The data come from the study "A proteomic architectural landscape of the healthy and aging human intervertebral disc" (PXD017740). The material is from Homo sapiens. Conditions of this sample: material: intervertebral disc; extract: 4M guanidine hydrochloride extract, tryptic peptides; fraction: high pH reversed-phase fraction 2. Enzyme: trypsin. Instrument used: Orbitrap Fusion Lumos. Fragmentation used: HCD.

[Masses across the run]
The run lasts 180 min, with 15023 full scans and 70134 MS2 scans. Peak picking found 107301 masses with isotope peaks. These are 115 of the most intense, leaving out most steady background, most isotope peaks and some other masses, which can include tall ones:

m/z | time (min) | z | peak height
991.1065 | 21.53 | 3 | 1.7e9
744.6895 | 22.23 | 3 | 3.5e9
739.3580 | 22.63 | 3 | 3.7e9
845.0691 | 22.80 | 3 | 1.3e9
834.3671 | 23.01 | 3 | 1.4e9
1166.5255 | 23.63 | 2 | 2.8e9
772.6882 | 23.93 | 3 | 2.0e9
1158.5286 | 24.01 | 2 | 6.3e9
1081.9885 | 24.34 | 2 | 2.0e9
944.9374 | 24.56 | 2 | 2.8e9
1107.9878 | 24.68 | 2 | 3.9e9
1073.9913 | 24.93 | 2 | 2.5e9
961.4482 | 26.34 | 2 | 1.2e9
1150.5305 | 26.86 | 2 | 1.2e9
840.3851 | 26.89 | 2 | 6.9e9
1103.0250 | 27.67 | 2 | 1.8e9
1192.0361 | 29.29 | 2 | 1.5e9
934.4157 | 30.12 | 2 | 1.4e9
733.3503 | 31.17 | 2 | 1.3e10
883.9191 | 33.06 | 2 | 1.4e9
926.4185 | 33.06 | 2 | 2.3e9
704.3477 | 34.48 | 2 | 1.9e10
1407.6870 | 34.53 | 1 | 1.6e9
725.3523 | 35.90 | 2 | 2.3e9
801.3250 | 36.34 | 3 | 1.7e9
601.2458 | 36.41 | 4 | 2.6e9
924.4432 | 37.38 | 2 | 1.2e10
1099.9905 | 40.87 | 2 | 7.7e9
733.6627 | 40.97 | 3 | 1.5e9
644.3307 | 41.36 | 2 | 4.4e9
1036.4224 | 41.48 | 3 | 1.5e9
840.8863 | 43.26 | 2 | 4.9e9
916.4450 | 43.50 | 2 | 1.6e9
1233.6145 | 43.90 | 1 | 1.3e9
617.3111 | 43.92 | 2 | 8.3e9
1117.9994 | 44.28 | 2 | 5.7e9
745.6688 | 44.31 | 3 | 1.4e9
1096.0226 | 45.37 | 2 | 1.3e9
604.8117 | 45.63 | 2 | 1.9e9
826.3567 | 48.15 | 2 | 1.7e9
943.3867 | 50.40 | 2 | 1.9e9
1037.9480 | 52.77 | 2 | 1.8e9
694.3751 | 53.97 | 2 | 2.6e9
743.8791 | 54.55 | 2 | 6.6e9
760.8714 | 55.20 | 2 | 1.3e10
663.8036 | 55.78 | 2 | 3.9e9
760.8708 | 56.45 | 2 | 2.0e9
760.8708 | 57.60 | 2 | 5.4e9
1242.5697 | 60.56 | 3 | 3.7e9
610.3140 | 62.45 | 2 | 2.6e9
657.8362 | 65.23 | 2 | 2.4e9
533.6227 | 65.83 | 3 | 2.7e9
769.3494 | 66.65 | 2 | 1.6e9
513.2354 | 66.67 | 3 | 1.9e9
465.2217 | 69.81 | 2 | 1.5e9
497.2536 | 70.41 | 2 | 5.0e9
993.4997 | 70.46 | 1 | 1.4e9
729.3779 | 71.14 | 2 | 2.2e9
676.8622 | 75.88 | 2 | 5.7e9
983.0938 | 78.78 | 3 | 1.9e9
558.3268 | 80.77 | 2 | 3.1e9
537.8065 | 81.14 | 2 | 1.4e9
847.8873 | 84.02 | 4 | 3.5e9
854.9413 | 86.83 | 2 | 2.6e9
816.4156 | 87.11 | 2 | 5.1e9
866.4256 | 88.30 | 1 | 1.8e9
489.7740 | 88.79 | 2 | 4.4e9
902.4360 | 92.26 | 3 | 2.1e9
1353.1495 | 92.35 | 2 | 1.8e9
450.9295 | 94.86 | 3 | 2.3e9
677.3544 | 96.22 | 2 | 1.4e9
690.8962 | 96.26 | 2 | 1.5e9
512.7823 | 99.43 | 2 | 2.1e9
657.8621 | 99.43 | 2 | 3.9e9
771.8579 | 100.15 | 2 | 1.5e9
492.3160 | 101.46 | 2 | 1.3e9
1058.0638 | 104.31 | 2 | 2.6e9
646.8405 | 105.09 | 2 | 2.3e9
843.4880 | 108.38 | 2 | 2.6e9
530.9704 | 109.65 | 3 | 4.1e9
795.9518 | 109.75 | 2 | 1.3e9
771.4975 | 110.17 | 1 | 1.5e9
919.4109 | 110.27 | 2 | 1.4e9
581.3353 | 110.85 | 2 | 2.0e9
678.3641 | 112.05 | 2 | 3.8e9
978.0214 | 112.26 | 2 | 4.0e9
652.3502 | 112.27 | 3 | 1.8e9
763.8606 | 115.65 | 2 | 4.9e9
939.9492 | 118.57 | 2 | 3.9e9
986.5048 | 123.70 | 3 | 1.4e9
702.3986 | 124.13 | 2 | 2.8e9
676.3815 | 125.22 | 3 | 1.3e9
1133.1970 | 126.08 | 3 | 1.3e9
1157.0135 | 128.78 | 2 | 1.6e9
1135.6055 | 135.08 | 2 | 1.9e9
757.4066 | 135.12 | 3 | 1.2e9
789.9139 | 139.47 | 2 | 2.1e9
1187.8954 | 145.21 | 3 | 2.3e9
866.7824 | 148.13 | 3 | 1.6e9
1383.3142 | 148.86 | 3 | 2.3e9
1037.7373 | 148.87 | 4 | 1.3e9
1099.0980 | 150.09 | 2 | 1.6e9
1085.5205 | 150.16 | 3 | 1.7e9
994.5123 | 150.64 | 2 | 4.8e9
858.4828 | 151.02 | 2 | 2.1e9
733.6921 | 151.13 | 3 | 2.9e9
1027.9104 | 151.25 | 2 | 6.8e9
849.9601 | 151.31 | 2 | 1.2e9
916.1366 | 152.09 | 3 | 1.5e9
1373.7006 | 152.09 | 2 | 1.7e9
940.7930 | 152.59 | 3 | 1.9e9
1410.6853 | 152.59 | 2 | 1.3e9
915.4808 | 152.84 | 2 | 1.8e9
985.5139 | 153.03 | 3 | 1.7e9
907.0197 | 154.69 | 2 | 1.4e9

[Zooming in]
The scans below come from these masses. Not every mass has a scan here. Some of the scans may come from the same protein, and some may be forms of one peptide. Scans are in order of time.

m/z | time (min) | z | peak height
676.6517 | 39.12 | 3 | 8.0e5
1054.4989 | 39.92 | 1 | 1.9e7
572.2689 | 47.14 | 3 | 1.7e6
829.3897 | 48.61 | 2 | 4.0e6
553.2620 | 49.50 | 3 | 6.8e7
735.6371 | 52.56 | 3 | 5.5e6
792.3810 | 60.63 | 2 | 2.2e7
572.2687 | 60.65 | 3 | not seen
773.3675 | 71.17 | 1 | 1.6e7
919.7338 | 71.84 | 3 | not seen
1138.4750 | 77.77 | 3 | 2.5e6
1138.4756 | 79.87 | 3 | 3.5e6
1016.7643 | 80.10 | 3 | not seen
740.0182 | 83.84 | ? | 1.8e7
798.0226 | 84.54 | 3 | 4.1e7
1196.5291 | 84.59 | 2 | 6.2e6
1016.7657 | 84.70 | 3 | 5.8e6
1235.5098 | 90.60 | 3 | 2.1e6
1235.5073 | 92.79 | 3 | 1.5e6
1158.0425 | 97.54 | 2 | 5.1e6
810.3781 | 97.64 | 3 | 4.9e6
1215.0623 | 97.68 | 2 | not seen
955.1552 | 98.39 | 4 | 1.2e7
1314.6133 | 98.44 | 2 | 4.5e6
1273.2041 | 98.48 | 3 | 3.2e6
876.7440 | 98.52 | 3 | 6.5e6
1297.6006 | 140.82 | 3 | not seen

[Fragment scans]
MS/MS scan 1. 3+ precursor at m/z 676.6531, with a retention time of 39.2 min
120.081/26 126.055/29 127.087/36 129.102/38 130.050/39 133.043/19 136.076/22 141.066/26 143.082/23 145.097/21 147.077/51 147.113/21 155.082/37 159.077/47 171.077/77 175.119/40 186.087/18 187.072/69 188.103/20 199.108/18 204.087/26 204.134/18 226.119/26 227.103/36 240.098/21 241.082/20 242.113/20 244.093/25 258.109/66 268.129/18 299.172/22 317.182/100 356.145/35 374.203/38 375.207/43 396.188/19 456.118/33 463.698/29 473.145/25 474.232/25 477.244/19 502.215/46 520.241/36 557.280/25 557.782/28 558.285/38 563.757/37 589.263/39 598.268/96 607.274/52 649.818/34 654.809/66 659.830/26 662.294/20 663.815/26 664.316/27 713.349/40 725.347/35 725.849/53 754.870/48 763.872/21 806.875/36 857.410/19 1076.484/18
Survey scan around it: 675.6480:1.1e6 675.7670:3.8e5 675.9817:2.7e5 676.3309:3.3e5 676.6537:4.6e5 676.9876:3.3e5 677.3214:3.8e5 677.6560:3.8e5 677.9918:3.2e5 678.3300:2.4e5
Match: C[+57.0215]REQQSHLSSIVTPEEQ (0.99)
Peak assignments: 130.050 = y1-NH3, 133.043 = a1, 147.077 = y1, 258.109 = y2-H2O, 356.145 = int(PEE), 463.698 = b7++, 502.215 = y4, 520.241 = b8++, 563.757 = b9++, 598.268 = b10-H2O++, 607.274 = b10++, 654.809 = b11-H2O++, 663.815 = b11++, 664.316 = b11++ iso1, 713.349 = b12++, 754.870 = b13-H2O++, 763.872 = b13++

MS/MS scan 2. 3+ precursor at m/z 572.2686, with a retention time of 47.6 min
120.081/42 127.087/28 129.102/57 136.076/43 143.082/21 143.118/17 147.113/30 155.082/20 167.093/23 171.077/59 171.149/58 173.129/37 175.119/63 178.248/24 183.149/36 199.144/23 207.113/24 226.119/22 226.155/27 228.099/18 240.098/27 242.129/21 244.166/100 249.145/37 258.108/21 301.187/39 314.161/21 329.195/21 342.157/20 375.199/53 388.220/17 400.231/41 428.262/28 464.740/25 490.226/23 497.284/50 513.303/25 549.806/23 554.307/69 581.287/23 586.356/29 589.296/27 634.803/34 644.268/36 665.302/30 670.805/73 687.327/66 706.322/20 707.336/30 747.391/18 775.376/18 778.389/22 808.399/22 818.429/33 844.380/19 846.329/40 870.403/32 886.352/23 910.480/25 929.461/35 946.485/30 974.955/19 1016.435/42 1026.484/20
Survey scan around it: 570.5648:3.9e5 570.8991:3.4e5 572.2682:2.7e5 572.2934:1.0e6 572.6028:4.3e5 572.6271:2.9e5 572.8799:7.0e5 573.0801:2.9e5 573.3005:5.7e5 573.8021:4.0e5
Match: H[+57.0215]FPDRETWVDAER (0.60) / [+57.0215]-HFPDRETWVDAER (0.10) / other (0.30)
Positional isomers that this scan does not fully resolve.
Peak assignments, assuming the first: 120.081 = immonium F, 167.093 = a1, 175.119 = y1, 314.161 = a2, 342.157 = b2, 375.199 = y3, 490.226 = y4, 581.287 = y9++, 589.296 = y5, 670.805 = b10++, 687.327 = y11++, 706.322 = b11++, 775.376 = y6

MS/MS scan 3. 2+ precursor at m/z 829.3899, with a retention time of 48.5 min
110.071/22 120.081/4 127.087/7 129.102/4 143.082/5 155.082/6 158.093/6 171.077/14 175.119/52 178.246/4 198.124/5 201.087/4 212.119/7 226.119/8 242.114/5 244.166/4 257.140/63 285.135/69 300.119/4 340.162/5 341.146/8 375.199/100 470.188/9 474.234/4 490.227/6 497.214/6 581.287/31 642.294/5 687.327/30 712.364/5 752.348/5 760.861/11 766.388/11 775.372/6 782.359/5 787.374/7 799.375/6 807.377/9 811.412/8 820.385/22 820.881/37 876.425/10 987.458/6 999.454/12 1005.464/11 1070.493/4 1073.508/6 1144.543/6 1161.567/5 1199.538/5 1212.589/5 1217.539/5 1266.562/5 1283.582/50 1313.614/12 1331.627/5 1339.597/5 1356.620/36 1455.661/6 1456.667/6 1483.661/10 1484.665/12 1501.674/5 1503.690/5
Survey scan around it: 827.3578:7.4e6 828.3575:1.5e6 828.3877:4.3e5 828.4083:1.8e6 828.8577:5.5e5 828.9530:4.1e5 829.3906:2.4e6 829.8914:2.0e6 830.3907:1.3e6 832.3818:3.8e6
Match: HFPDRETWVDAER (0.99)
Peak assignments: 110.071 = immonium H, 120.081 = immonium F, 158.093 = y1-NH3, 175.119 = y1, 201.087 = int(AE), 257.140 = a2, 285.135 = b2, 375.199 = y3, 490.227 = y4, 497.214 = b4, 581.287 = y9++, 642.294 = b10++, 687.327 = y11++, 752.348 = y12-NH3++, 760.861 = y12++, 775.372 = y6, 782.359 = b6, 820.385 = prec-H2O++, 820.881 = prec-NH3++, 876.425 = y7, 987.458 = y8-H2O, 1005.464 = y8, 1144.543 = y9-NH3, 1161.567 = y9, 1266.562 = b10-NH3, 1283.582 = b10, 1356.620 = y11-NH3, 1455.661 = a12, 1456.667 = a12 iso1, 1483.661 = b12, 1484.665 = b12 iso1, 1503.690 = y12-NH3

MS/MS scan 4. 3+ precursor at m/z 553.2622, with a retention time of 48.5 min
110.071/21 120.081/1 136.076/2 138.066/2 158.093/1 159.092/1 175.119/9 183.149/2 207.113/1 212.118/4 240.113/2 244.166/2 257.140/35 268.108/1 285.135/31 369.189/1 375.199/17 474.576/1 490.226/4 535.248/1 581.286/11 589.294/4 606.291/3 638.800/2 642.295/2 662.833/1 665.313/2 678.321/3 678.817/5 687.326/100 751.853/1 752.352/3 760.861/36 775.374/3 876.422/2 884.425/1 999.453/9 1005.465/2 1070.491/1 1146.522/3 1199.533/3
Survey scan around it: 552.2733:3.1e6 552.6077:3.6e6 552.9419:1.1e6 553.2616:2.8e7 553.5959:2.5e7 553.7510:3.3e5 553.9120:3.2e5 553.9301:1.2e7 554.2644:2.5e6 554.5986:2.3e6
The same neutral mass as scan 3, at another charge and at about the same time. Shared peaks include that scan's y3, y4, y6, y7, y8, y9++, y11++ and y12++.
Match: HFPDRETWVDAER (0.99)
Peak assignments: 110.071 = immonium H, 120.081 = immonium F, 158.093 = y1-NH3, 159.092 = immonium W, 175.119 = y1, 257.140 = a2, 285.135 = b2, 369.189 = int(PDR), 375.199 = y3, 490.226 = y4, 535.248 = b8++, 581.286 = y9++, 589.294 = y5, 638.800 = y10++, 642.295 = b10++, 678.321 = y11-H2O++, 678.817 = y11-NH3++, 687.326 = y11++, 751.853 = y12-H2O++, 752.352 = y12-NH3++, 760.861 = y12++, 775.374 = y6, 876.422 = y7, 1005.465 = y8

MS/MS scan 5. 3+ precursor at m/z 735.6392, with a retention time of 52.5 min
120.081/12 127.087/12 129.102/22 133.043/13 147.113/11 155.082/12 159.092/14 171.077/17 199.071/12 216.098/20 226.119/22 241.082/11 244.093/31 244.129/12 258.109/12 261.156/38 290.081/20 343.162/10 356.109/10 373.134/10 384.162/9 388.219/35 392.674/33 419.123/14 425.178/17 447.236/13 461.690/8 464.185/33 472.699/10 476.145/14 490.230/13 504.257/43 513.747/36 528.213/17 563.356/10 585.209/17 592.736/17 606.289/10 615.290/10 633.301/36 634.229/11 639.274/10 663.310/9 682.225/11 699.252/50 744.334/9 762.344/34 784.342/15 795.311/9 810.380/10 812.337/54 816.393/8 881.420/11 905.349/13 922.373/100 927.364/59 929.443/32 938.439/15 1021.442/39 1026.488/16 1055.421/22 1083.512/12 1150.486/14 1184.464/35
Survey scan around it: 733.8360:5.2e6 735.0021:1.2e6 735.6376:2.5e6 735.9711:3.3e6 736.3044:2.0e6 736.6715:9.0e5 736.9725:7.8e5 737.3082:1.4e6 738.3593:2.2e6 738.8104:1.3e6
Match: TGEHC[+57.0215]NIDQEVC[+57.0215]EEGWNK (0.99)
Peak assignments: 129.102 = y1-H2O, 133.043 = immonium C(cam), 147.113 = y1, 159.092 = immonium W, 216.098 = int(DQ-CO), 244.093 = int(DQ), 244.129 = y2-NH3, 258.109 = int(QE), 261.156 = y2, 290.081 = int(C[+57.0215]E), 343.162 = int(NID), 373.134 = int(DQE), 419.123 = int(C[+57.0215]EE), 425.178 = b4, 447.236 = y3, 461.690 = y7++, 464.185 = b8++, 476.145 = int(C[+57.0215]EEG), 504.257 = y4, 528.213 = b9++, 585.209 = b5, 592.736 = b10++, 615.290 = y5-H2O, 633.301 = y5, 682.225 = b6-NH3, 699.252 = b6, 744.334 = y6-H2O, 762.344 = y6, 784.342 = a7, 795.311 = b7-NH3, 812.337 = b7, 905.349 = y7-NH3, 922.373 = y7, 927.364 = b8, 1021.442 = y8, 1055.421 = b9, 1150.486 = y9, 1184.464 = b10

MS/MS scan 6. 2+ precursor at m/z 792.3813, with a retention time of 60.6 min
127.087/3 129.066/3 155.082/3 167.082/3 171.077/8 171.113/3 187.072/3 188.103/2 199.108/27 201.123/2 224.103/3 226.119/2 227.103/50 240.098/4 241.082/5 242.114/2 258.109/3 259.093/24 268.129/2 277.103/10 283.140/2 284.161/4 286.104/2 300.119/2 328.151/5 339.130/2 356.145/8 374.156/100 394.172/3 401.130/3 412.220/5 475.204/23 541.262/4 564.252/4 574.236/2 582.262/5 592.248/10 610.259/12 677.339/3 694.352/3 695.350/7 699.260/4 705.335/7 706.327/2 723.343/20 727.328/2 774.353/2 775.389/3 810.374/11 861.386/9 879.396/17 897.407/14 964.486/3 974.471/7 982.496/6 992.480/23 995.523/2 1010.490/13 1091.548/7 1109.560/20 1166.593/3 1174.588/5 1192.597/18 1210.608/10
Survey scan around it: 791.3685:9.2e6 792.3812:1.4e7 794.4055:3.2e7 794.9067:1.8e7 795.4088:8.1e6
Match: EQQSHLSSIVTPEE (0.99)
Peak assignments: 171.113 = int(TP-CO), 199.108 = int(TP), 201.123 = int(LS), 227.103 = int(PE), 240.098 = b2-H2O, 241.082 = b2-NH3, 258.109 = b2, 259.093 = y2-H2O, 277.103 = y2, 328.151 = int(TPE), 356.145 = y3-H2O, 374.156 = y3, 475.204 = y4, 582.262 = a5, 592.248 = b5-H2O, 610.259 = b5, 695.350 = a6, 705.335 = b6-H2O, 723.343 = b6, 810.374 = b7, 879.396 = b8-H2O, 897.407 = b8, 982.496 = a9, 992.480 = b9-H2O, 1010.490 = b9, 1091.548 = b10-H2O, 1109.560 = b10, 1192.597 = b11-H2O, 1210.608 = b11

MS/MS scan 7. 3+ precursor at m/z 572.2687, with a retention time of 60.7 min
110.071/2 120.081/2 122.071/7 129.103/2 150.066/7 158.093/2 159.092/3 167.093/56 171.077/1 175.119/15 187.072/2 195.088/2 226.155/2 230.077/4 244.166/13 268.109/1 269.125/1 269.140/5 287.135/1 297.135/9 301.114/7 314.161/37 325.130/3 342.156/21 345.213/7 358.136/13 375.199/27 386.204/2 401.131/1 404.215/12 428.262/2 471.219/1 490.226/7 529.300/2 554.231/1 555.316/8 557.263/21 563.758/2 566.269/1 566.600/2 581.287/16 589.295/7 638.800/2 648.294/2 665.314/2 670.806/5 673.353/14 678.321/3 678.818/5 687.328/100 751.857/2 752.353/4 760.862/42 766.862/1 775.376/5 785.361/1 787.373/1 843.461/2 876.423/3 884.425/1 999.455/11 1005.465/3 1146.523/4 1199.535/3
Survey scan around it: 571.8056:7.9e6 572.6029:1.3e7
Compared with scan 3, this peptide measures about 57.02 Da heavier. Shared peaks include that scan's y3, y4, y6, y7, y8, y9++, y11++ and y12++. Shifted by that mass, divided by the ion's charge: that scan's b2 to 342.156, b4 to 554.231, b10++ to 670.806.
Match: H[+57.0215]FPDRETWVDAER (0.75) / [+57.0215]-HFPDRETWVDAER (0.15)
Positional isomers that this scan does not fully resolve.
Peak assignments, assuming the first: 110.071 = immonium H, 120.081 = immonium F, 158.093 = y1-NH3, 159.092 = immonium W, 167.093 = a1, 175.119 = y1, 187.072 = int(DA), 287.135 = y2-NH3, 314.161 = a2, 342.156 = b2, 375.199 = y3, 490.226 = y4, 554.231 = b4, 563.758 = b8++, 566.269 = prec-H2O+++, 566.600 = prec-NH3+++, 581.287 = y9++, 589.295 = y5, 638.800 = y10++, 670.806 = b10++, 678.321 = y11-H2O++, 678.818 = y11-NH3++, 687.328 = y11++, 751.857 = y12-H2O++, 752.353 = y12-NH3++, 760.862 = y12++, 775.376 = y6, 785.361 = int(PDRETW), 876.423 = y7, 1005.465 = y8

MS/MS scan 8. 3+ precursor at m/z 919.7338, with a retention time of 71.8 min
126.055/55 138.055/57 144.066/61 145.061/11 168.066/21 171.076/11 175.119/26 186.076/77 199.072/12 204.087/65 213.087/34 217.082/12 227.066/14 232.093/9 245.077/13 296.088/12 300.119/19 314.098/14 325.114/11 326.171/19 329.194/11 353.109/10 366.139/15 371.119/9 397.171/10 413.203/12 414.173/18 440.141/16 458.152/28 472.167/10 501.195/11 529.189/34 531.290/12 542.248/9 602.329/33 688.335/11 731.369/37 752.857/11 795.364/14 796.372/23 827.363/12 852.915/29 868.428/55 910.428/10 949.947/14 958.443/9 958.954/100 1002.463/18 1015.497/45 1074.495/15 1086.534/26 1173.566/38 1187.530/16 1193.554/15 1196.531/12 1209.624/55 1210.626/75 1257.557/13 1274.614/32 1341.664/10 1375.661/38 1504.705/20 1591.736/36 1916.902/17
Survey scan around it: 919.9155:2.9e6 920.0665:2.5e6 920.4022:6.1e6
Match: EDSGSPDLSETTSAFHEANLER with O-linked sugar of composition HexNAc1Hex1 (+365.132 Da); the site is not settled (0.90)
Peak assignments: 138.055 = ox HexNAc fragment, 144.066 = ox HexNAc fragment, 145.061 = int(SG), 168.066 = ox HexNAc-2H2O, 175.119 = y1, 186.076 = ox HexNAc-H2O, 204.087 = ox HexNAc, 213.087 = int(PD), 217.082 = a2, 227.066 = b2-H2O, 232.093 = int(SGS), 245.077 = b2, 300.119 = int(SPD), 314.098 = b3-H2O, 326.171 = int(PDL), 366.139 = ox HexHexNAc, 371.119 = b4-H2O, 413.203 = int(SPDL), 458.152 = b5-H2O, 531.290 = y4, 542.248 = int(PDLSE), 602.329 = y5, 688.335 = y12++, 731.369 = y6, 752.857 = y13++, 796.372 = y14++, 852.915 = y15++, 868.428 = y7, 910.428 = y16++, 949.947 = y17-H2O++, 958.954 = y17++, 1002.463 = y18++, 1015.497 = y8, 1074.495 = y20++, 1086.534 = y9, 1173.566 = y10, 1196.531 = Y0++, 1274.614 = y11, 1375.661 = y12, 1504.705 = y13, 1591.736 = y14, 1916.902 = y17

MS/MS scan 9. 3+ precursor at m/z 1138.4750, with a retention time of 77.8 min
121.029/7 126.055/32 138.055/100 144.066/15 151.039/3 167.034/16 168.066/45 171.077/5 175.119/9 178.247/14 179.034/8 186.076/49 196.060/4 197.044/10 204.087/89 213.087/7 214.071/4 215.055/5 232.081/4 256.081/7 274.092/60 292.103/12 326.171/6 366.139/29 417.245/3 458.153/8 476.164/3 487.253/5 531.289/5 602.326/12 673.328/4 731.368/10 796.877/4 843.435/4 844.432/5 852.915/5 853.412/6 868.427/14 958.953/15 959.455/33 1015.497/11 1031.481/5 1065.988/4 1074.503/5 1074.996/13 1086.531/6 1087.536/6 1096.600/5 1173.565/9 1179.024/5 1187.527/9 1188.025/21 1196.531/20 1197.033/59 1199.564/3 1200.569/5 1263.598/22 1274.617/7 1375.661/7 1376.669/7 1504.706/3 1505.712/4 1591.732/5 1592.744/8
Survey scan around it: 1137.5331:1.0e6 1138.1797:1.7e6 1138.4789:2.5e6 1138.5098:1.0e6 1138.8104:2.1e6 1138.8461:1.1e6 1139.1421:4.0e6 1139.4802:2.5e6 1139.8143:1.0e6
Match: EDSGSPDLSETTSAFHEANLER, carrying O-linked sugar of composition HexNAc2Hex2NeuAc1 (+1021.360 Da) at an undetermined site (0.90)
Peak assignments: 138.055 = ox HexNAc fragment, 144.066 = ox HexNAc fragment, 168.066 = ox HexNAc-2H2O, 175.119 = y1, 186.076 = ox HexNAc-H2O, 204.087 = ox HexNAc, 213.087 = int(PD), 274.092 = ox NeuAc-H2O, 292.103 = ox NeuAc, 326.171 = int(PDL), 366.139 = ox HexHexNAc, 417.245 = y3, 458.153 = b5-H2O, 476.164 = b5, 531.289 = y4, 602.326 = y5, 731.368 = y6, 852.915 = y15++, 853.412 = y15++ iso1, 868.427 = y7, 958.953 = y17++, 959.455 = y17++ iso1, 1015.497 = y8, 1065.988 = y20-NH3++, 1074.503 = y20++, 1086.531 = y9, 1087.536 = y9 iso1, 1173.565 = y10, 1196.531 = Y0++, 1274.617 = y11, 1375.661 = y12, 1376.669 = y12 iso1, 1504.706 = y13, 1505.712 = y13 iso1, 1591.732 = y14, 1592.744 = y14 iso1

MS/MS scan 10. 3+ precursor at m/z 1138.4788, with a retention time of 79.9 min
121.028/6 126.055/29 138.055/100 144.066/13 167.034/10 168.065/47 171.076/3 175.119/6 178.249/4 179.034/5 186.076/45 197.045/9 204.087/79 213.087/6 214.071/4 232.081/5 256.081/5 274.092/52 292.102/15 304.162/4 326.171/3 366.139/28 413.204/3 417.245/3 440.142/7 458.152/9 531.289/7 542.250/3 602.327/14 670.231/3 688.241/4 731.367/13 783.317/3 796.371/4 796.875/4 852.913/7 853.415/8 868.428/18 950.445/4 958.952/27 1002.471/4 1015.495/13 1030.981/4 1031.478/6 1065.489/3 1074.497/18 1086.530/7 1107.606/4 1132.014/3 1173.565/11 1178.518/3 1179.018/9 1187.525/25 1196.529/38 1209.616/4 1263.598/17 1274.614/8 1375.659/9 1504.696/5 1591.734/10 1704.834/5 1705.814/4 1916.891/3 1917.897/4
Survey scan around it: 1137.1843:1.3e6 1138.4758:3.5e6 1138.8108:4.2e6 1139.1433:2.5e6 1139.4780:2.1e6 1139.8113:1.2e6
Match: EDSGSPDLSETTSAFHEANLER, carrying O-linked sugar of composition HexNAc2Hex2NeuAc1 (+1021.360 Da) at an undetermined site (0.90)
Peak assignments: 138.055 = ox HexNAc fragment, 144.066 = ox HexNAc fragment, 168.065 = ox HexNAc-2H2O, 175.119 = y1, 186.076 = ox HexNAc-H2O, 204.087 = ox HexNAc, 213.087 = int(PD), 274.092 = ox NeuAc-H2O, 292.102 = ox NeuAc, 304.162 = y2, 326.171 = int(PDL), 366.139 = ox HexHexNAc, 413.204 = int(SPDL), 417.245 = y3, 458.152 = b5-H2O, 531.289 = y4, 602.327 = y5, 670.231 = b7-H2O, 688.241 = b7, 731.367 = y6, 783.317 = b8-H2O, 796.371 = y14++, 796.875 = y14++ iso1, 852.913 = y15++, 853.415 = y15++ iso1, 868.428 = y7, 950.445 = y17-NH3++, 958.952 = y17++, 1002.471 = y18++, 1015.495 = y8, 1030.981 = y19++, 1031.478 = y19++ iso1, 1065.489 = y20-H2O++, 1074.497 = y20++, 1086.530 = y9, 1132.014 = y21++, 1173.565 = y10, 1196.529 = Y0++, 1274.614 = y11, 1375.659 = y12, 1504.696 = y13, 1591.734 = y14, 1916.891 = y17, 1917.897 = y17 iso1

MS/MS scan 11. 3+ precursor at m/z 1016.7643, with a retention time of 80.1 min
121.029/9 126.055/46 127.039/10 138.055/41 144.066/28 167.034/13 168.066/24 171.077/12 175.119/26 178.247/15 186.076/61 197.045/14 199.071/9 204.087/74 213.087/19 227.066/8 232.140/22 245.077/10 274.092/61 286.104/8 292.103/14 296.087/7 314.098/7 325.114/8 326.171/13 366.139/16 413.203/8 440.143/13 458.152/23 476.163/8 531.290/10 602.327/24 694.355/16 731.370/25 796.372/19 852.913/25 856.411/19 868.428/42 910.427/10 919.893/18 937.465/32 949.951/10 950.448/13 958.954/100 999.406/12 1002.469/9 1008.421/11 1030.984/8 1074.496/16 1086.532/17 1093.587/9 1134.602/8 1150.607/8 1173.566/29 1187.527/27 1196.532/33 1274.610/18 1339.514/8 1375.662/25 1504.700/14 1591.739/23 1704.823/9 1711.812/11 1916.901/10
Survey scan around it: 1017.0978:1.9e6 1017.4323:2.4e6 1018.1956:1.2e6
Match: EDSGSPDLSETTSAFHEANLER + O-linked sugar of composition HexNAc1Hex1NeuAc1 (+656.228 Da) (site open) (0.90)
Peak assignments: 138.055 = ox HexNAc fragment, 144.066 = ox HexNAc fragment, 168.066 = ox HexNAc-2H2O, 175.119 = y1, 186.076 = ox HexNAc-H2O, 204.087 = ox HexNAc, 213.087 = int(PD), 227.066 = b2-H2O, 245.077 = b2, 274.092 = ox NeuAc-H2O, 292.103 = ox NeuAc, 314.098 = b3-H2O, 326.171 = int(PDL), 366.139 = ox HexHexNAc, 413.203 = int(SPDL), 458.152 = b5-H2O, 476.163 = b5, 531.290 = y4, 602.327 = y5, 731.370 = y6, 796.372 = y14++, 852.913 = y15++, 868.428 = y7, 910.427 = y16++, 949.951 = y17-H2O++, 950.448 = y17-NH3++, 958.954 = y17++, 1002.469 = y18++, 1030.984 = y19++, 1074.496 = y20++, 1086.532 = y9, 1173.566 = y10, 1196.532 = Y0++, 1274.610 = y11, 1375.662 = y12, 1504.700 = y13, 1591.739 = y14, 1704.823 = y15, 1916.901 = y17

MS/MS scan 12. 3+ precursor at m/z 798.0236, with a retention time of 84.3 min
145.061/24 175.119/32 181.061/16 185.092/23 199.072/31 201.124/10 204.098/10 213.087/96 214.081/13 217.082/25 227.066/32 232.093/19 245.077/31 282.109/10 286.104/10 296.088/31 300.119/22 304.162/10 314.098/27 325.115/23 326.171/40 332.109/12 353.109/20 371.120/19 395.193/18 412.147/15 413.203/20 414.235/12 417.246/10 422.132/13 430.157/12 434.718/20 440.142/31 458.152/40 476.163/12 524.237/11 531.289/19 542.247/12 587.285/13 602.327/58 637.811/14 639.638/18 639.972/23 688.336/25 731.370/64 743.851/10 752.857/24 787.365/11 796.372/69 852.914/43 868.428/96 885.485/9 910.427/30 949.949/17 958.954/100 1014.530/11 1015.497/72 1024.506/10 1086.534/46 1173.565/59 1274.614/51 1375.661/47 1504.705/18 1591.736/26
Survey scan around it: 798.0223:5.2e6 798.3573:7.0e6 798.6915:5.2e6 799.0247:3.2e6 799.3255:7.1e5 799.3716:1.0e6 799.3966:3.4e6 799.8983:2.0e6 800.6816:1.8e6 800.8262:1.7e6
Match: EDSGSPDLSETTSAFHEANLER (0.99)
Peak assignments: 145.061 = int(SG), 175.119 = y1, 185.092 = int(SP), 201.124 = int(LS), 213.087 = int(PD), 214.081 = int(SGS-H2O), 217.082 = a2, 227.066 = b2-H2O, 232.093 = int(SGS), 245.077 = b2, 282.109 = int(SPD-H2O), 300.119 = int(SPD), 304.162 = y2, 314.098 = b3-H2O, 326.171 = int(PDL), 332.109 = b3, 371.120 = b4-H2O, 413.203 = int(SPDL), 417.246 = y3, 434.718 = y7++, 458.152 = b5-H2O, 476.163 = b5, 531.289 = y4, 542.247 = int(PDLSE), 587.285 = y10++, 602.327 = y5, 637.811 = y11++, 688.336 = y12++, 731.370 = y6, 743.851 = y13-H2O++, 752.857 = y13++, 787.365 = y14-H2O++, 796.372 = y14++, 852.914 = y15++, 868.428 = y7, 910.427 = y16++, 949.949 = y17-H2O++, 958.954 = y17++, 1015.497 = y8, 1086.534 = y9, 1173.565 = y10, 1274.614 = y11, 1375.661 = y12, 1504.705 = y13, 1591.736 = y14

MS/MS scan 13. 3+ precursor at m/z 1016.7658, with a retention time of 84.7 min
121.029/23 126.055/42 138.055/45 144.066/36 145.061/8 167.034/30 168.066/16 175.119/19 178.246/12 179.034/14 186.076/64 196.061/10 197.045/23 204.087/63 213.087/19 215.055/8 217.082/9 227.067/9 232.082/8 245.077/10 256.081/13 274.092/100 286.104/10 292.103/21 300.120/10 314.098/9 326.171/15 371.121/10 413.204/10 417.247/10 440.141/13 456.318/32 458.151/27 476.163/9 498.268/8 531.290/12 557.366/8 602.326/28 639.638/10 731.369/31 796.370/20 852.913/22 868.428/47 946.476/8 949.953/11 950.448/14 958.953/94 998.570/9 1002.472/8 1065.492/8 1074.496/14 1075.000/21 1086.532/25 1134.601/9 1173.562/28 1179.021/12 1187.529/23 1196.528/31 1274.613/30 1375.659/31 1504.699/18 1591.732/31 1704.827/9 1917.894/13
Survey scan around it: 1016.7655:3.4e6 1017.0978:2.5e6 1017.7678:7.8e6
Match: EDSGSPDLSETTSAFHEANLER with O-linked sugar of composition HexNAc1Hex1NeuAc1 (+656.228 Da) (unlocalised) (0.90)
Peak assignments: 138.055 = ox HexNAc fragment, 144.066 = ox HexNAc fragment, 145.061 = int(SG), 168.066 = ox HexNAc-2H2O, 175.119 = y1, 186.076 = ox HexNAc-H2O, 204.087 = ox HexNAc, 213.087 = int(PD), 217.082 = a2, 227.067 = b2-H2O, 245.077 = b2, 274.092 = ox NeuAc-H2O, 292.103 = ox NeuAc, 300.120 = int(SPD), 314.098 = b3-H2O, 326.171 = int(PDL), 371.121 = b4-H2O, 413.204 = int(SPDL), 417.247 = y3, 458.151 = b5-H2O, 476.163 = b5, 531.290 = y4, 602.326 = y5, 731.369 = y6, 796.370 = y14++, 852.913 = y15++, 868.428 = y7, 949.953 = y17-H2O++, 950.448 = y17-NH3++, 958.953 = y17++, 1002.472 = y18++, 1065.492 = y20-H2O++, 1074.496 = y20++, 1075.000 = y20++ iso1, 1086.532 = y9, 1173.562 = y10, 1196.528 = Y0++, 1274.613 = y11, 1375.659 = y12, 1504.699 = y13, 1591.732 = y14, 1704.827 = y15

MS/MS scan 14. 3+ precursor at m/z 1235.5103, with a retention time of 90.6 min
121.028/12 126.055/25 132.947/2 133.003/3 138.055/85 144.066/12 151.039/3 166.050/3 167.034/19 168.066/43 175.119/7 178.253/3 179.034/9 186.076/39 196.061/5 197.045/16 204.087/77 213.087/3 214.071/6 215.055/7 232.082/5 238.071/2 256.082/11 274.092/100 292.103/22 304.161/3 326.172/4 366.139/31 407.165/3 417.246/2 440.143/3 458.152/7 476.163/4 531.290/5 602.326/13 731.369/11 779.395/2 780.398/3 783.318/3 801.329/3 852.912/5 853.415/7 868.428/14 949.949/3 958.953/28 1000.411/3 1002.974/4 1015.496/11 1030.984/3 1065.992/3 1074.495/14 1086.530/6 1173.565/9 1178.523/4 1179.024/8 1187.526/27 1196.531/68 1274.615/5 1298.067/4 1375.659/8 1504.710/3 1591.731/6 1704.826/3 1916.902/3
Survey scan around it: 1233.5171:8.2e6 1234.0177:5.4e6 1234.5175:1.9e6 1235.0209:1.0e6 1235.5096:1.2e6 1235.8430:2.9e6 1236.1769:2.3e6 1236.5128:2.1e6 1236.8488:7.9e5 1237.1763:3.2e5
Match: EDSGSPDLSETTSAFHEANLER with O-linked sugar of composition HexNAc2Hex2NeuAc2 (+1312.455 Da) (unlocalised) (0.90)
Peak assignments: 138.055 = ox HexNAc fragment, 144.066 = ox HexNAc fragment, 168.066 = ox HexNAc-2H2O, 175.119 = y1, 186.076 = ox HexNAc-H2O, 204.087 = ox HexNAc, 213.087 = int(PD), 274.092 = ox NeuAc-H2O, 292.103 = ox NeuAc, 304.161 = y2, 326.172 = int(PDL), 366.139 = ox HexHexNAc, 417.246 = y3, 458.152 = b5-H2O, 476.163 = b5, 531.290 = y4, 602.326 = y5, 731.369 = y6, 783.318 = b8-H2O, 801.329 = b8, 852.912 = y15++, 853.415 = y15++ iso1, 868.428 = y7, 949.949 = y17-H2O++, 958.953 = y17++, 1015.496 = y8, 1030.984 = y19++, 1065.992 = y20-NH3++, 1074.495 = y20++, 1086.530 = y9, 1173.565 = y10, 1196.531 = Y0++, 1274.615 = y11, 1298.067 = Y1++, 1375.659 = y12, 1504.710 = y13, 1591.731 = y14, 1704.826 = y15, 1916.902 = y17

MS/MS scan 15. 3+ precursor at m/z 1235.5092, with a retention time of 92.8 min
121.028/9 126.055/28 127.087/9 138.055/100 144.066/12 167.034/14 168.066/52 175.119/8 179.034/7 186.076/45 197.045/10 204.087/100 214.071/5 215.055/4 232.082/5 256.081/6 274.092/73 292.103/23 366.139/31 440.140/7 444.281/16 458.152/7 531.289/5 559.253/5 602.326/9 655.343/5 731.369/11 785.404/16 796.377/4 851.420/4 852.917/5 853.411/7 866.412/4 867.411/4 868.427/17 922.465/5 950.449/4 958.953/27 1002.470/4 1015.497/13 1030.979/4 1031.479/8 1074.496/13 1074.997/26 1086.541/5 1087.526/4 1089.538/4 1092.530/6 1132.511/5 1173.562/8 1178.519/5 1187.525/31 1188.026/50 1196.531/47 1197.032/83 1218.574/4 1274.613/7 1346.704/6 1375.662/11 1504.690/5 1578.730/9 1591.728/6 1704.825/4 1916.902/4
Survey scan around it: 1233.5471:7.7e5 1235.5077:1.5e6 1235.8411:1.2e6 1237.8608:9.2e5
Match: EDSGSPDLSETTSAFHEANLER with O-linked sugar of composition HexNAc2Hex2NeuAc2 (+1312.455 Da) (unlocalised) (0.90)
Peak assignments: 138.055 = ox HexNAc fragment, 144.066 = ox HexNAc fragment, 168.066 = ox HexNAc-2H2O, 175.119 = y1, 186.076 = ox HexNAc-H2O, 204.087 = ox HexNAc, 274.092 = ox NeuAc-H2O, 292.103 = ox NeuAc, 366.139 = ox HexHexNAc, 458.152 = b5-H2O, 531.289 = y4, 602.326 = y5, 731.369 = y6, 796.377 = y14++, 852.917 = y15++, 853.411 = y15++ iso1, 868.427 = y7, 958.953 = y17++, 1002.470 = y18++, 1015.497 = y8, 1030.979 = y19++, 1031.479 = y19++ iso1, 1074.496 = y20++, 1074.997 = y20++ iso1, 1086.541 = y9, 1173.562 = y10, 1196.531 = Y0++, 1197.032 = Y0++ iso1, 1274.613 = y11, 1375.662 = y12, 1504.690 = y13, 1591.728 = y14, 1704.825 = y15, 1916.902 = y17

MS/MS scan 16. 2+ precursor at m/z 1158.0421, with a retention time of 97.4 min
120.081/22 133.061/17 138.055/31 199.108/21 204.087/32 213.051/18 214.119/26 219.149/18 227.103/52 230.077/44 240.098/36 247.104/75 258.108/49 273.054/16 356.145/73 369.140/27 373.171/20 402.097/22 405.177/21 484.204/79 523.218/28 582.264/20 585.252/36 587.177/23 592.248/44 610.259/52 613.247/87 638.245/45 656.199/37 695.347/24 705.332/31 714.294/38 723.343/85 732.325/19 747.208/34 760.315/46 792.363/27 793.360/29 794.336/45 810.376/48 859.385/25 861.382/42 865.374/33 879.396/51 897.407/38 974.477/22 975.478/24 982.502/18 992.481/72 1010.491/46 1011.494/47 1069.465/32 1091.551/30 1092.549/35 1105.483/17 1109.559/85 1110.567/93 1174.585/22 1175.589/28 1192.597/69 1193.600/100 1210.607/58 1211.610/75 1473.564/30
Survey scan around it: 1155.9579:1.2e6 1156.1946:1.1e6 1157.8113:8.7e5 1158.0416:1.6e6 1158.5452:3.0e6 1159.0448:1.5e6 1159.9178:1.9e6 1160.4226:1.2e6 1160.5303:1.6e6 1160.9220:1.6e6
Compared with scan 6, the neutral mass is about 731.32 Da heavier. The peaks in common include that scan's b2, b5, b6, b7, b8, b9, b10 and b11. Shifted by that mass: that scan's y3 to 1105.483 (y9 here).
Match: EQQSHLSSIVTPEEQEFVNN (0.99)
Peak assignments: 120.081 = immonium F, 133.061 = y1, 199.108 = int(TP), 214.119 = int(VN), 227.103 = int(PE), 230.077 = y2-NH3, 240.098 = b2-H2O, 247.104 = y2, 258.108 = b2, 356.145 = int(PEE), 369.140 = b3-NH3, 405.177 = int(QEF), 484.204 = int(PEEQ), 582.264 = a5, 592.248 = b5-H2O, 610.259 = b5, 613.247 = int(PEEQE), 695.347 = a6, 705.332 = b6-H2O, 723.343 = b6, 732.325 = y6-H2O, 760.315 = int(PEEQEF), 792.363 = b7-H2O, 810.376 = b7, 861.382 = y7-H2O, 897.407 = b8, 982.502 = a9, 992.481 = b9-H2O, 1010.491 = b9, 1011.494 = b9 iso1, 1091.551 = b10-H2O, 1092.549 = b10-H2O iso1, 1105.483 = y9, 1109.559 = b10, 1110.567 = b10 iso1, 1192.597 = b11-H2O, 1193.600 = b11-H2O iso1, 1210.607 = b11, 1211.610 = b11 iso1

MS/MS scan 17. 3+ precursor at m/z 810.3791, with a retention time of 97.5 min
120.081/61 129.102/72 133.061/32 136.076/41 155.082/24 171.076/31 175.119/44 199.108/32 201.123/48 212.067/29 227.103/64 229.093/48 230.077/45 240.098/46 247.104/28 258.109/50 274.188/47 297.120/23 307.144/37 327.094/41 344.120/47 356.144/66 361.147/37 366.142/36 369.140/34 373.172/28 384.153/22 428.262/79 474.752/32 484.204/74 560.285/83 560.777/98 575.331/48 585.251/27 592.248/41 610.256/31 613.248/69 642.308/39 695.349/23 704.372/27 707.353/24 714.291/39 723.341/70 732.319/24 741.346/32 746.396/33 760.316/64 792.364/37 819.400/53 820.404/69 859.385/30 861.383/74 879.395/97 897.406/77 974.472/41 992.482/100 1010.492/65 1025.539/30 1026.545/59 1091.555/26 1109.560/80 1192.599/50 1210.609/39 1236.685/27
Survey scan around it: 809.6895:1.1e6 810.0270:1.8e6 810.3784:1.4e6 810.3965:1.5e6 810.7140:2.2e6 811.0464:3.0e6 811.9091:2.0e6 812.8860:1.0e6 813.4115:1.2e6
Against scan 16, the neutral mass is about 114.05 Da heavier. The peaks in common include scan 16's b5, b6, b8, b9, b10, b11, y1 and y2.
Match: EQQSHLSSIVTPEEQEFVNNN (0.99)
Peak assignments: 120.081 = immonium F, 133.061 = y1, 229.093 = y2-H2O, 230.077 = y2-NH3, 240.098 = b2-H2O, 247.104 = y2, 258.109 = b2, 297.120 = b5-NH3++, 344.120 = y3-NH3, 356.144 = int(PEE), 361.147 = y3, 369.140 = b3-NH3, 484.204 = int(PEEQ), 592.248 = b5-H2O, 610.256 = b5, 613.248 = int(PEEQE), 695.349 = a6, 723.341 = b6, 760.316 = int(PEEQEF), 792.364 = b7-H2O, 879.395 = b8-H2O, 897.406 = b8, 992.482 = b9-H2O, 1010.492 = b9, 1091.555 = b10-H2O, 1109.560 = b10, 1192.599 = b11-H2O, 1210.609 = b11

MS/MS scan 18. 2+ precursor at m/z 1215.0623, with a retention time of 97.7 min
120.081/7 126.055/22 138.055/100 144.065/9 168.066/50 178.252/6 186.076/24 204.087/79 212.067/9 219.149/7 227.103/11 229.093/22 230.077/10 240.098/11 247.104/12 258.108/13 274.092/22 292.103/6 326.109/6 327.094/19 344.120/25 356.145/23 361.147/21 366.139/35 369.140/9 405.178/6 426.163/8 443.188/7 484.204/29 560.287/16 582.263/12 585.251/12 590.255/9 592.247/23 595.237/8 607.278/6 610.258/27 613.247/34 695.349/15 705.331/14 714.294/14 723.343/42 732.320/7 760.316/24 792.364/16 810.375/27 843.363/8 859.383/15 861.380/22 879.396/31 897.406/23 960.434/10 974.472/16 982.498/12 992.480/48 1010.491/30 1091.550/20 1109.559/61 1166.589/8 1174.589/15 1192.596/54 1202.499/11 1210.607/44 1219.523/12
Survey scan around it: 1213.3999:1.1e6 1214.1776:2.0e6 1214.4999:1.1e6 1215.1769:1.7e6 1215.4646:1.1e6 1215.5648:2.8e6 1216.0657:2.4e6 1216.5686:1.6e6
Same neutral mass as scan 17, in a different charge state and at about the same time. Recurring here: scan 17's b5, b6, b8, b9, b10, b11, y2 and y3.
Match: EQQSHLSSIVTPEEQEFVNNN (0.99)
Peak assignments: 120.081 = immonium F, 227.103 = int(PE), 229.093 = y2-H2O, 230.077 = y2-NH3, 240.098 = b2-H2O, 247.104 = y2, 258.108 = b2, 344.120 = y3-NH3, 356.145 = int(PEE), 361.147 = y3, 369.140 = b3-NH3, 405.178 = int(QEF), 443.188 = y4-NH3, 484.204 = int(PEEQ), 582.263 = a5, 590.255 = y5-NH3, 592.247 = b5-H2O, 607.278 = y5, 610.258 = b5, 613.247 = int(PEEQE), 695.349 = a6, 705.331 = b6-H2O, 723.343 = b6, 760.316 = int(PEEQEF), 792.364 = b7-H2O, 810.375 = b7, 879.396 = b8-H2O, 897.406 = b8, 982.498 = a9, 992.480 = b9-H2O, 1010.491 = b9, 1091.550 = b10-H2O, 1109.559 = b10, 1192.596 = b11-H2O, 1202.499 = y10-NH3, 1210.607 = b11, 1219.523 = y10

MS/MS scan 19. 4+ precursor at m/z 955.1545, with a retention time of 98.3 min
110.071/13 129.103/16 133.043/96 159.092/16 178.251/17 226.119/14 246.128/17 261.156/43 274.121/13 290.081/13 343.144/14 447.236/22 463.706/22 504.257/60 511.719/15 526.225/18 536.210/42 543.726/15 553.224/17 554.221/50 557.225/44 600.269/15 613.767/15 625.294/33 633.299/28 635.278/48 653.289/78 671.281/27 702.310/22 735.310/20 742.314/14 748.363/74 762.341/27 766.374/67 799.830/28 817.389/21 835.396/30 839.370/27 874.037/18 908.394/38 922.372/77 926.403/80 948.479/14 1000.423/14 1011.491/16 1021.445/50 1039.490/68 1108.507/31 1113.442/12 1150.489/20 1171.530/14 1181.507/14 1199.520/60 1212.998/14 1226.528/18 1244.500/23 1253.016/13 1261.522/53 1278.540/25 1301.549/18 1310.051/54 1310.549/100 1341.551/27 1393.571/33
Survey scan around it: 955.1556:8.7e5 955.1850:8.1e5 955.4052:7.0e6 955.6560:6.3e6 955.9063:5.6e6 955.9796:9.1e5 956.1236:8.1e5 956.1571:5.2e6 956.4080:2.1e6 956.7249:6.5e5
Against scan 5, this peptide measures about 1612.69 Da heavier. The peaks in common include that scan's y2, y3, y4, y5, y6, y7, y8 and y9.
Match: ETEGHVIC[+57.0215]LC[+57.0215]PPGYTGEHC[+57.0215]NIDQEVC[+57.0215]EEGWNK (0.99)
Peak assignments: 110.071 = immonium H, 129.103 = y1-H2O, 133.043 = immonium C(cam), 159.092 = immonium W, 246.128 = int(IC[+57.0215]-CO), 261.156 = y2, 274.121 = int(IC[+57.0215]), 290.081 = int(C[+57.0215]E), 447.236 = y3, 463.706 = b8++, 504.257 = y4, 526.225 = a5, 536.210 = b5-H2O, 554.221 = b5, 600.269 = b10++, 625.294 = a6, 633.299 = y5, 635.278 = b6-H2O, 653.289 = b6, 748.363 = b7-H2O, 762.341 = y6, 766.374 = b7, 908.394 = b8-H2O, 922.372 = y7, 926.403 = b8, 1011.491 = a9, 1021.445 = y8, 1039.490 = b9, 1150.489 = y9, 1171.530 = a10, 1181.507 = b10-H2O, 1199.520 = b10, 1212.998 = y20++, 1253.016 = y21-NH3++, 1261.522 = y21++, 1278.540 = y10, 1310.051 = y22++, 1310.549 = y22++ iso1, 1393.571 = y11

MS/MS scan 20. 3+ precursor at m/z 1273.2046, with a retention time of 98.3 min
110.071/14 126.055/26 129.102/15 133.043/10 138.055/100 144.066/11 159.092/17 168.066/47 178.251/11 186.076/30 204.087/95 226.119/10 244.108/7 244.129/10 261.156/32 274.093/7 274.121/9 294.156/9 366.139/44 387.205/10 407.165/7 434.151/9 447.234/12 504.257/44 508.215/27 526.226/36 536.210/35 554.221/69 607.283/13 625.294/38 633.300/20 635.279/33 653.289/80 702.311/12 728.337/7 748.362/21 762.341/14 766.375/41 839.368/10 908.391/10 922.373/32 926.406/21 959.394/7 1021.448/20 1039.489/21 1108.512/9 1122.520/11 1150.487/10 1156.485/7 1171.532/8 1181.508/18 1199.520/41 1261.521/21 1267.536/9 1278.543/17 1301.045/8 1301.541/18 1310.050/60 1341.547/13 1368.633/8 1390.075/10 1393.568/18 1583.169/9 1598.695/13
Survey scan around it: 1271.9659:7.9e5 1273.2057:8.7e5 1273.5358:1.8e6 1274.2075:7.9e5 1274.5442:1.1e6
The same neutral mass as scan 19, in a different charge state and at about the same time. Shared peaks include scan 19's y6, y7, y8, y9, y10, y11, y21++ and y22++.
Match: ETEGHVIC[+57.0215]LC[+57.0215]PPGYTGEHC[+57.0215]NIDQEVC[+57.0215]EEGWNK (0.99)
Peak assignments: 110.071 = immonium H, 129.102 = y1-H2O, 133.043 = immonium C(cam), 159.092 = immonium W, 244.108 = int(GW), 244.129 = y2-NH3, 261.156 = y2, 274.121 = int(IC[+57.0215]), 294.156 = int(GHV), 387.205 = int(IC[+57.0215]L), 434.151 = int(C[+57.0215]LC[+57.0215]), 447.234 = y3, 504.257 = y4, 526.226 = a5, 536.210 = b5-H2O, 554.221 = b5, 625.294 = a6, 633.300 = y5, 635.279 = b6-H2O, 653.289 = b6, 748.362 = b7-H2O, 762.341 = y6, 766.375 = b7, 908.391 = b8-H2O, 922.373 = y7, 926.406 = b8, 959.394 = y15++, 1021.448 = y8, 1039.489 = b9, 1150.487 = y9, 1156.485 = b20++, 1171.532 = a10, 1181.508 = b10-H2O, 1199.520 = b10, 1261.521 = y21++, 1267.536 = prec-NH3+++, 1278.543 = y10, 1301.045 = y22-H2O++, 1301.541 = y22-NH3++, 1310.050 = y22++, 1390.075 = y23++, 1393.568 = y11, 1583.169 = y26++

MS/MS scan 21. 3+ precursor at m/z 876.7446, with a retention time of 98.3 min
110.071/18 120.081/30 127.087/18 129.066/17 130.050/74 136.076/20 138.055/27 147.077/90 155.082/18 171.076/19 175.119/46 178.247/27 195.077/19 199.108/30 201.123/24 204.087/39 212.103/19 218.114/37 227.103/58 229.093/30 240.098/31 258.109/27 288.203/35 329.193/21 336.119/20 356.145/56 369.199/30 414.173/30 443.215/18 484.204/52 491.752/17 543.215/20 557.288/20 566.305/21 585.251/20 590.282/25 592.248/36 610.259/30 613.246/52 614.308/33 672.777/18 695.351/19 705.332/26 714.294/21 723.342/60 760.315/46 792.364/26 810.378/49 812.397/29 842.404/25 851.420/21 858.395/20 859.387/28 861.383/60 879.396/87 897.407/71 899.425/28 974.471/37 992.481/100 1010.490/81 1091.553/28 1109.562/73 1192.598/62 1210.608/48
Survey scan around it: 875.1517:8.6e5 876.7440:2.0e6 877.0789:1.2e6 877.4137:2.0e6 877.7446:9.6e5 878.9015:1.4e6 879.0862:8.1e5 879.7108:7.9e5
Relative to scan 17, the neutral mass is about 199.10 Da heavier. Shared peaks include that scan's b2, b5, b6, b8, b9, b10 and b11.
Match: EQQSHLSSIVTPEEQEFVNNNAQ (0.90)
Peak assignments: 110.071 = immonium H, 120.081 = immonium F, 129.066 = y1-H2O, 130.050 = y1-NH3, 147.077 = y1, 199.108 = int(TP), 201.123 = int(LS), 218.114 = y2, 227.103 = int(PE), 229.093 = int(NN), 240.098 = b2-H2O, 258.109 = b2, 356.145 = int(PEE), 414.173 = int(NNNA), 484.204 = int(PEEQ), 543.215 = y5-NH3, 592.248 = b5-H2O, 610.259 = b5, 613.246 = int(PEEQE), 695.351 = a6, 705.332 = b6-H2O, 723.342 = b6, 760.315 = int(PEEQEF), 792.364 = b7-H2O, 810.378 = b7, 879.396 = b8-H2O, 897.407 = b8, 992.481 = b9-H2O, 1010.490 = b9, 1091.553 = b10-H2O, 1109.562 = b10, 1192.598 = b11-H2O, 1210.608 = b11

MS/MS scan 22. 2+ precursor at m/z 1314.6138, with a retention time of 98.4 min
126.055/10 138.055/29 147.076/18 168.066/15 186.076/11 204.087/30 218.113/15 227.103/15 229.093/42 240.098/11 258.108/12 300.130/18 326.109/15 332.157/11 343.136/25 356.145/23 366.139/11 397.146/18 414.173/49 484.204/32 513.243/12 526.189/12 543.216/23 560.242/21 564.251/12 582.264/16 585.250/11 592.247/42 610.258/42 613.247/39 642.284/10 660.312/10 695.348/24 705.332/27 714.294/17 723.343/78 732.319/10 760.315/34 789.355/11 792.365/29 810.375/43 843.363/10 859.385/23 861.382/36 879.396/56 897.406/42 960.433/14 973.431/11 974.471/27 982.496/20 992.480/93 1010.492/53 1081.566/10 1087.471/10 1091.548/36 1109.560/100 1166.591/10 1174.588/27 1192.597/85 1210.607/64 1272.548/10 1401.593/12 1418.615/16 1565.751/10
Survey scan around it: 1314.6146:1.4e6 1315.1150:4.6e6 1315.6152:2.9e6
Same neutral mass as scan 21, in a different charge state and at about the same time. Recurring here: that scan's b6, b7, b8, b9, b10, b11, y1 and y2.
Match: EQQSHLSSIVTPEEQEFVNNNAQ (0.99)
Peak assignments: 147.076 = y1, 218.113 = y2, 227.103 = int(PE), 229.093 = int(NN), 240.098 = b2-H2O, 258.108 = b2, 300.130 = int(NNA), 332.157 = y3, 343.136 = int(NNN), 356.145 = int(PEE), 414.173 = int(NNNA), 484.204 = int(PEEQ), 543.216 = y5-NH3, 560.242 = y5, 582.264 = a5, 592.247 = b5-H2O, 610.258 = b5, 613.247 = int(PEEQE), 642.284 = y6-NH3, 695.348 = a6, 705.332 = b6-H2O, 723.343 = b6, 760.315 = int(PEEQEF), 789.355 = y7-NH3, 792.365 = b7-H2O, 810.375 = b7, 879.396 = b8-H2O, 897.406 = b8, 982.496 = a9, 992.480 = b9-H2O, 1010.492 = b9, 1081.566 = a10, 1091.548 = b10-H2O, 1109.560 = b10, 1192.597 = b11-H2O, 1210.607 = b11, 1401.593 = y12-NH3, 1418.615 = y12, 1565.751 = b14

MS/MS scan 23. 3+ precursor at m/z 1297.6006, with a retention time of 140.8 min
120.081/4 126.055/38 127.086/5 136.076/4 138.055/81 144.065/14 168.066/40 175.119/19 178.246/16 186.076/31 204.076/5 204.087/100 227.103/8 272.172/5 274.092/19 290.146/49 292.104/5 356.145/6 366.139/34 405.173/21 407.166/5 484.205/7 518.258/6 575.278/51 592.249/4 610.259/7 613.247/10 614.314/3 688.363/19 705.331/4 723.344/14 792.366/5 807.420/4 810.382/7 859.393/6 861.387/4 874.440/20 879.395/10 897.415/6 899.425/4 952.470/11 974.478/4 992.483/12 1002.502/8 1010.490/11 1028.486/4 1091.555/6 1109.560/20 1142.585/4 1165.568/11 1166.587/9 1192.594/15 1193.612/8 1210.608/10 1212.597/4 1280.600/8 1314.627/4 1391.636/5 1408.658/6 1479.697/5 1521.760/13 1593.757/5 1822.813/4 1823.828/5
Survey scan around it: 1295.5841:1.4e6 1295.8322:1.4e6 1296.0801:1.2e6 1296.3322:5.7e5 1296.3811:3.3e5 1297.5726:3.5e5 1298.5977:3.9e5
Match: EQQSHLSSIVTPEEQEFVNNNAQDYQWIGLN[+0.9840]DR isolated at M+1 (0.60) / EQQSHLSSIVTPEEQEFVNN[+0.9840]NAQDYQWIGLN[+0.9840]DR (0.10) / EQQSHLSSIVTPEEQEFVN[+0.9840]NNAQDYQWIGLN[+0.9840]DR (0.10) / EQQSHLSSIVTPEEQ[+0.9840]EFVNNNAQDYQWIGLN[+0.9840]DR (0.10) / other (0.10)
Peak assignments, assuming the first: 120.081 = immonium F, 136.076 = immonium Y, 175.119 = y1, 227.103 = int(PE), 290.146 = y2, 356.145 = int(PEE), 405.173 = y3, 484.205 = int(PEEQ), 518.258 = y4, 575.278 = y5, 592.249 = b5-H2O, 610.259 = b5, 613.247 = int(PEEQE), 688.363 = y6, 705.331 = b6-H2O, 723.344 = b6, 792.366 = b7-H2O, 810.382 = b7, 874.440 = y7, 879.395 = b8-H2O, 897.415 = b8, 992.483 = b9-H2O, 1002.502 = y8, 1010.490 = b9, 1091.555 = b10-H2O, 1109.560 = b10, 1165.568 = y9, 1192.594 = b11-H2O, 1210.608 = b11, 1280.600 = y10, 1391.636 = y11-NH3, 1408.658 = y11, 1479.697 = y12

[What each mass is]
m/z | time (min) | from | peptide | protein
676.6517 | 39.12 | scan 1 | C[+57.0215]REQQSHLSSIVTPEEQ | ACAN
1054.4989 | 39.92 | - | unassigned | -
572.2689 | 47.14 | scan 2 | H[+57.0215]FPDRETWVDAER (uncertain) | ACAN, if the peptide is right
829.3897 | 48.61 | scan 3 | HFPDRETWVDAER | ACAN
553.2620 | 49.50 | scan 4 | HFPDRETWVDAER | ACAN
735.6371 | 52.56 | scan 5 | TGEHC[+57.0215]NIDQEVC[+57.0215]EEGWNK | ACAN
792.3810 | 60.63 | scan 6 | EQQSHLSSIVTPEE | ACAN
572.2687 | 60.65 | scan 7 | H[+57.0215]FPDRETWVDAER (site uncertain) | ACAN
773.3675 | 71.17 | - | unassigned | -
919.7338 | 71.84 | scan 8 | EDSGSPDLSETTSAFHEANLER with O-linked sugar of composition HexNAc1Hex1 (+365.132 Da) (unlocalised) | ACAN
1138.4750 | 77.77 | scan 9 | EDSGSPDLSETTSAFHEANLER, carrying O-linked sugar of composition HexNAc2Hex2NeuAc1 (+1021.360 Da) at an undetermined site | ACAN
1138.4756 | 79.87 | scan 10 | EDSGSPDLSETTSAFHEANLER and O-linked sugar of composition HexNAc2Hex2NeuAc1 (+1021.360 Da), position not fixed by the fragments | ACAN
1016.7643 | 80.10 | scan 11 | EDSGSPDLSETTSAFHEANLER, carrying O-linked sugar of composition HexNAc1Hex1NeuAc1 (+656.228 Da) at an undetermined site | ACAN
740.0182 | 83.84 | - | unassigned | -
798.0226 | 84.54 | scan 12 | EDSGSPDLSETTSAFHEANLER | ACAN
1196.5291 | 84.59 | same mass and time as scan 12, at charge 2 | EDSGSPDLSETTSAFHEANLER | ACAN
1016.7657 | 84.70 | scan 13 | EDSGSPDLSETTSAFHEANLER and O-linked sugar of composition HexNAc1Hex1NeuAc1 (+656.228 Da), position not fixed by the fragments | ACAN
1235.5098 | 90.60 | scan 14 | EDSGSPDLSETTSAFHEANLER with O-linked sugar of composition HexNAc2Hex2NeuAc2 (+1312.455 Da) (unlocalised) | ACAN
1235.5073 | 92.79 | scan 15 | EDSGSPDLSETTSAFHEANLER plus O-linked sugar of composition HexNAc2Hex2NeuAc2 (+1312.455 Da), site not determined | ACAN
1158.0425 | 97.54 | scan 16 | EQQSHLSSIVTPEEQEFVNN | ACAN
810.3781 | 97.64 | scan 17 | EQQSHLSSIVTPEEQEFVNNN | ACAN
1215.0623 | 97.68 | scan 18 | EQQSHLSSIVTPEEQEFVNNN | ACAN
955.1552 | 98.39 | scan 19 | ETEGHVIC[+57.0215]LC[+57.0215]PPGYTGEHC[+57.0215]NIDQEVC[+57.0215]EEGWNK | ACAN
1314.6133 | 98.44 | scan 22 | EQQSHLSSIVTPEEQEFVNNNAQ | ACAN
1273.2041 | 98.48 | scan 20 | ETEGHVIC[+57.0215]LC[+57.0215]PPGYTGEHC[+57.0215]NIDQEVC[+57.0215]EEGWNK | ACAN
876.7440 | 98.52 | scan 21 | EQQSHLSSIVTPEEQEFVNNNAQ | ACAN
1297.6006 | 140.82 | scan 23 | EQQSHLSSIVTPEEQEFVNNNAQDYQWIGLN[+0.9840]DR isolated at M+1 (modification uncertain) | ACAN

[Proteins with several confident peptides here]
- Scans 1, 3, 4, 5, 6, 7, 8, 9, 10, 11, 12, 13, 14, 15, 16, 17, 18, 19, 20, 21, 22 and 23: 10 peptides of Aggrecan core protein (ACAN, P16112). These scans cover residues 2122-2143, 2295-2326, 2334-2346 and 2348-2382 of its 2530 residues. Scan 2 may belong here too.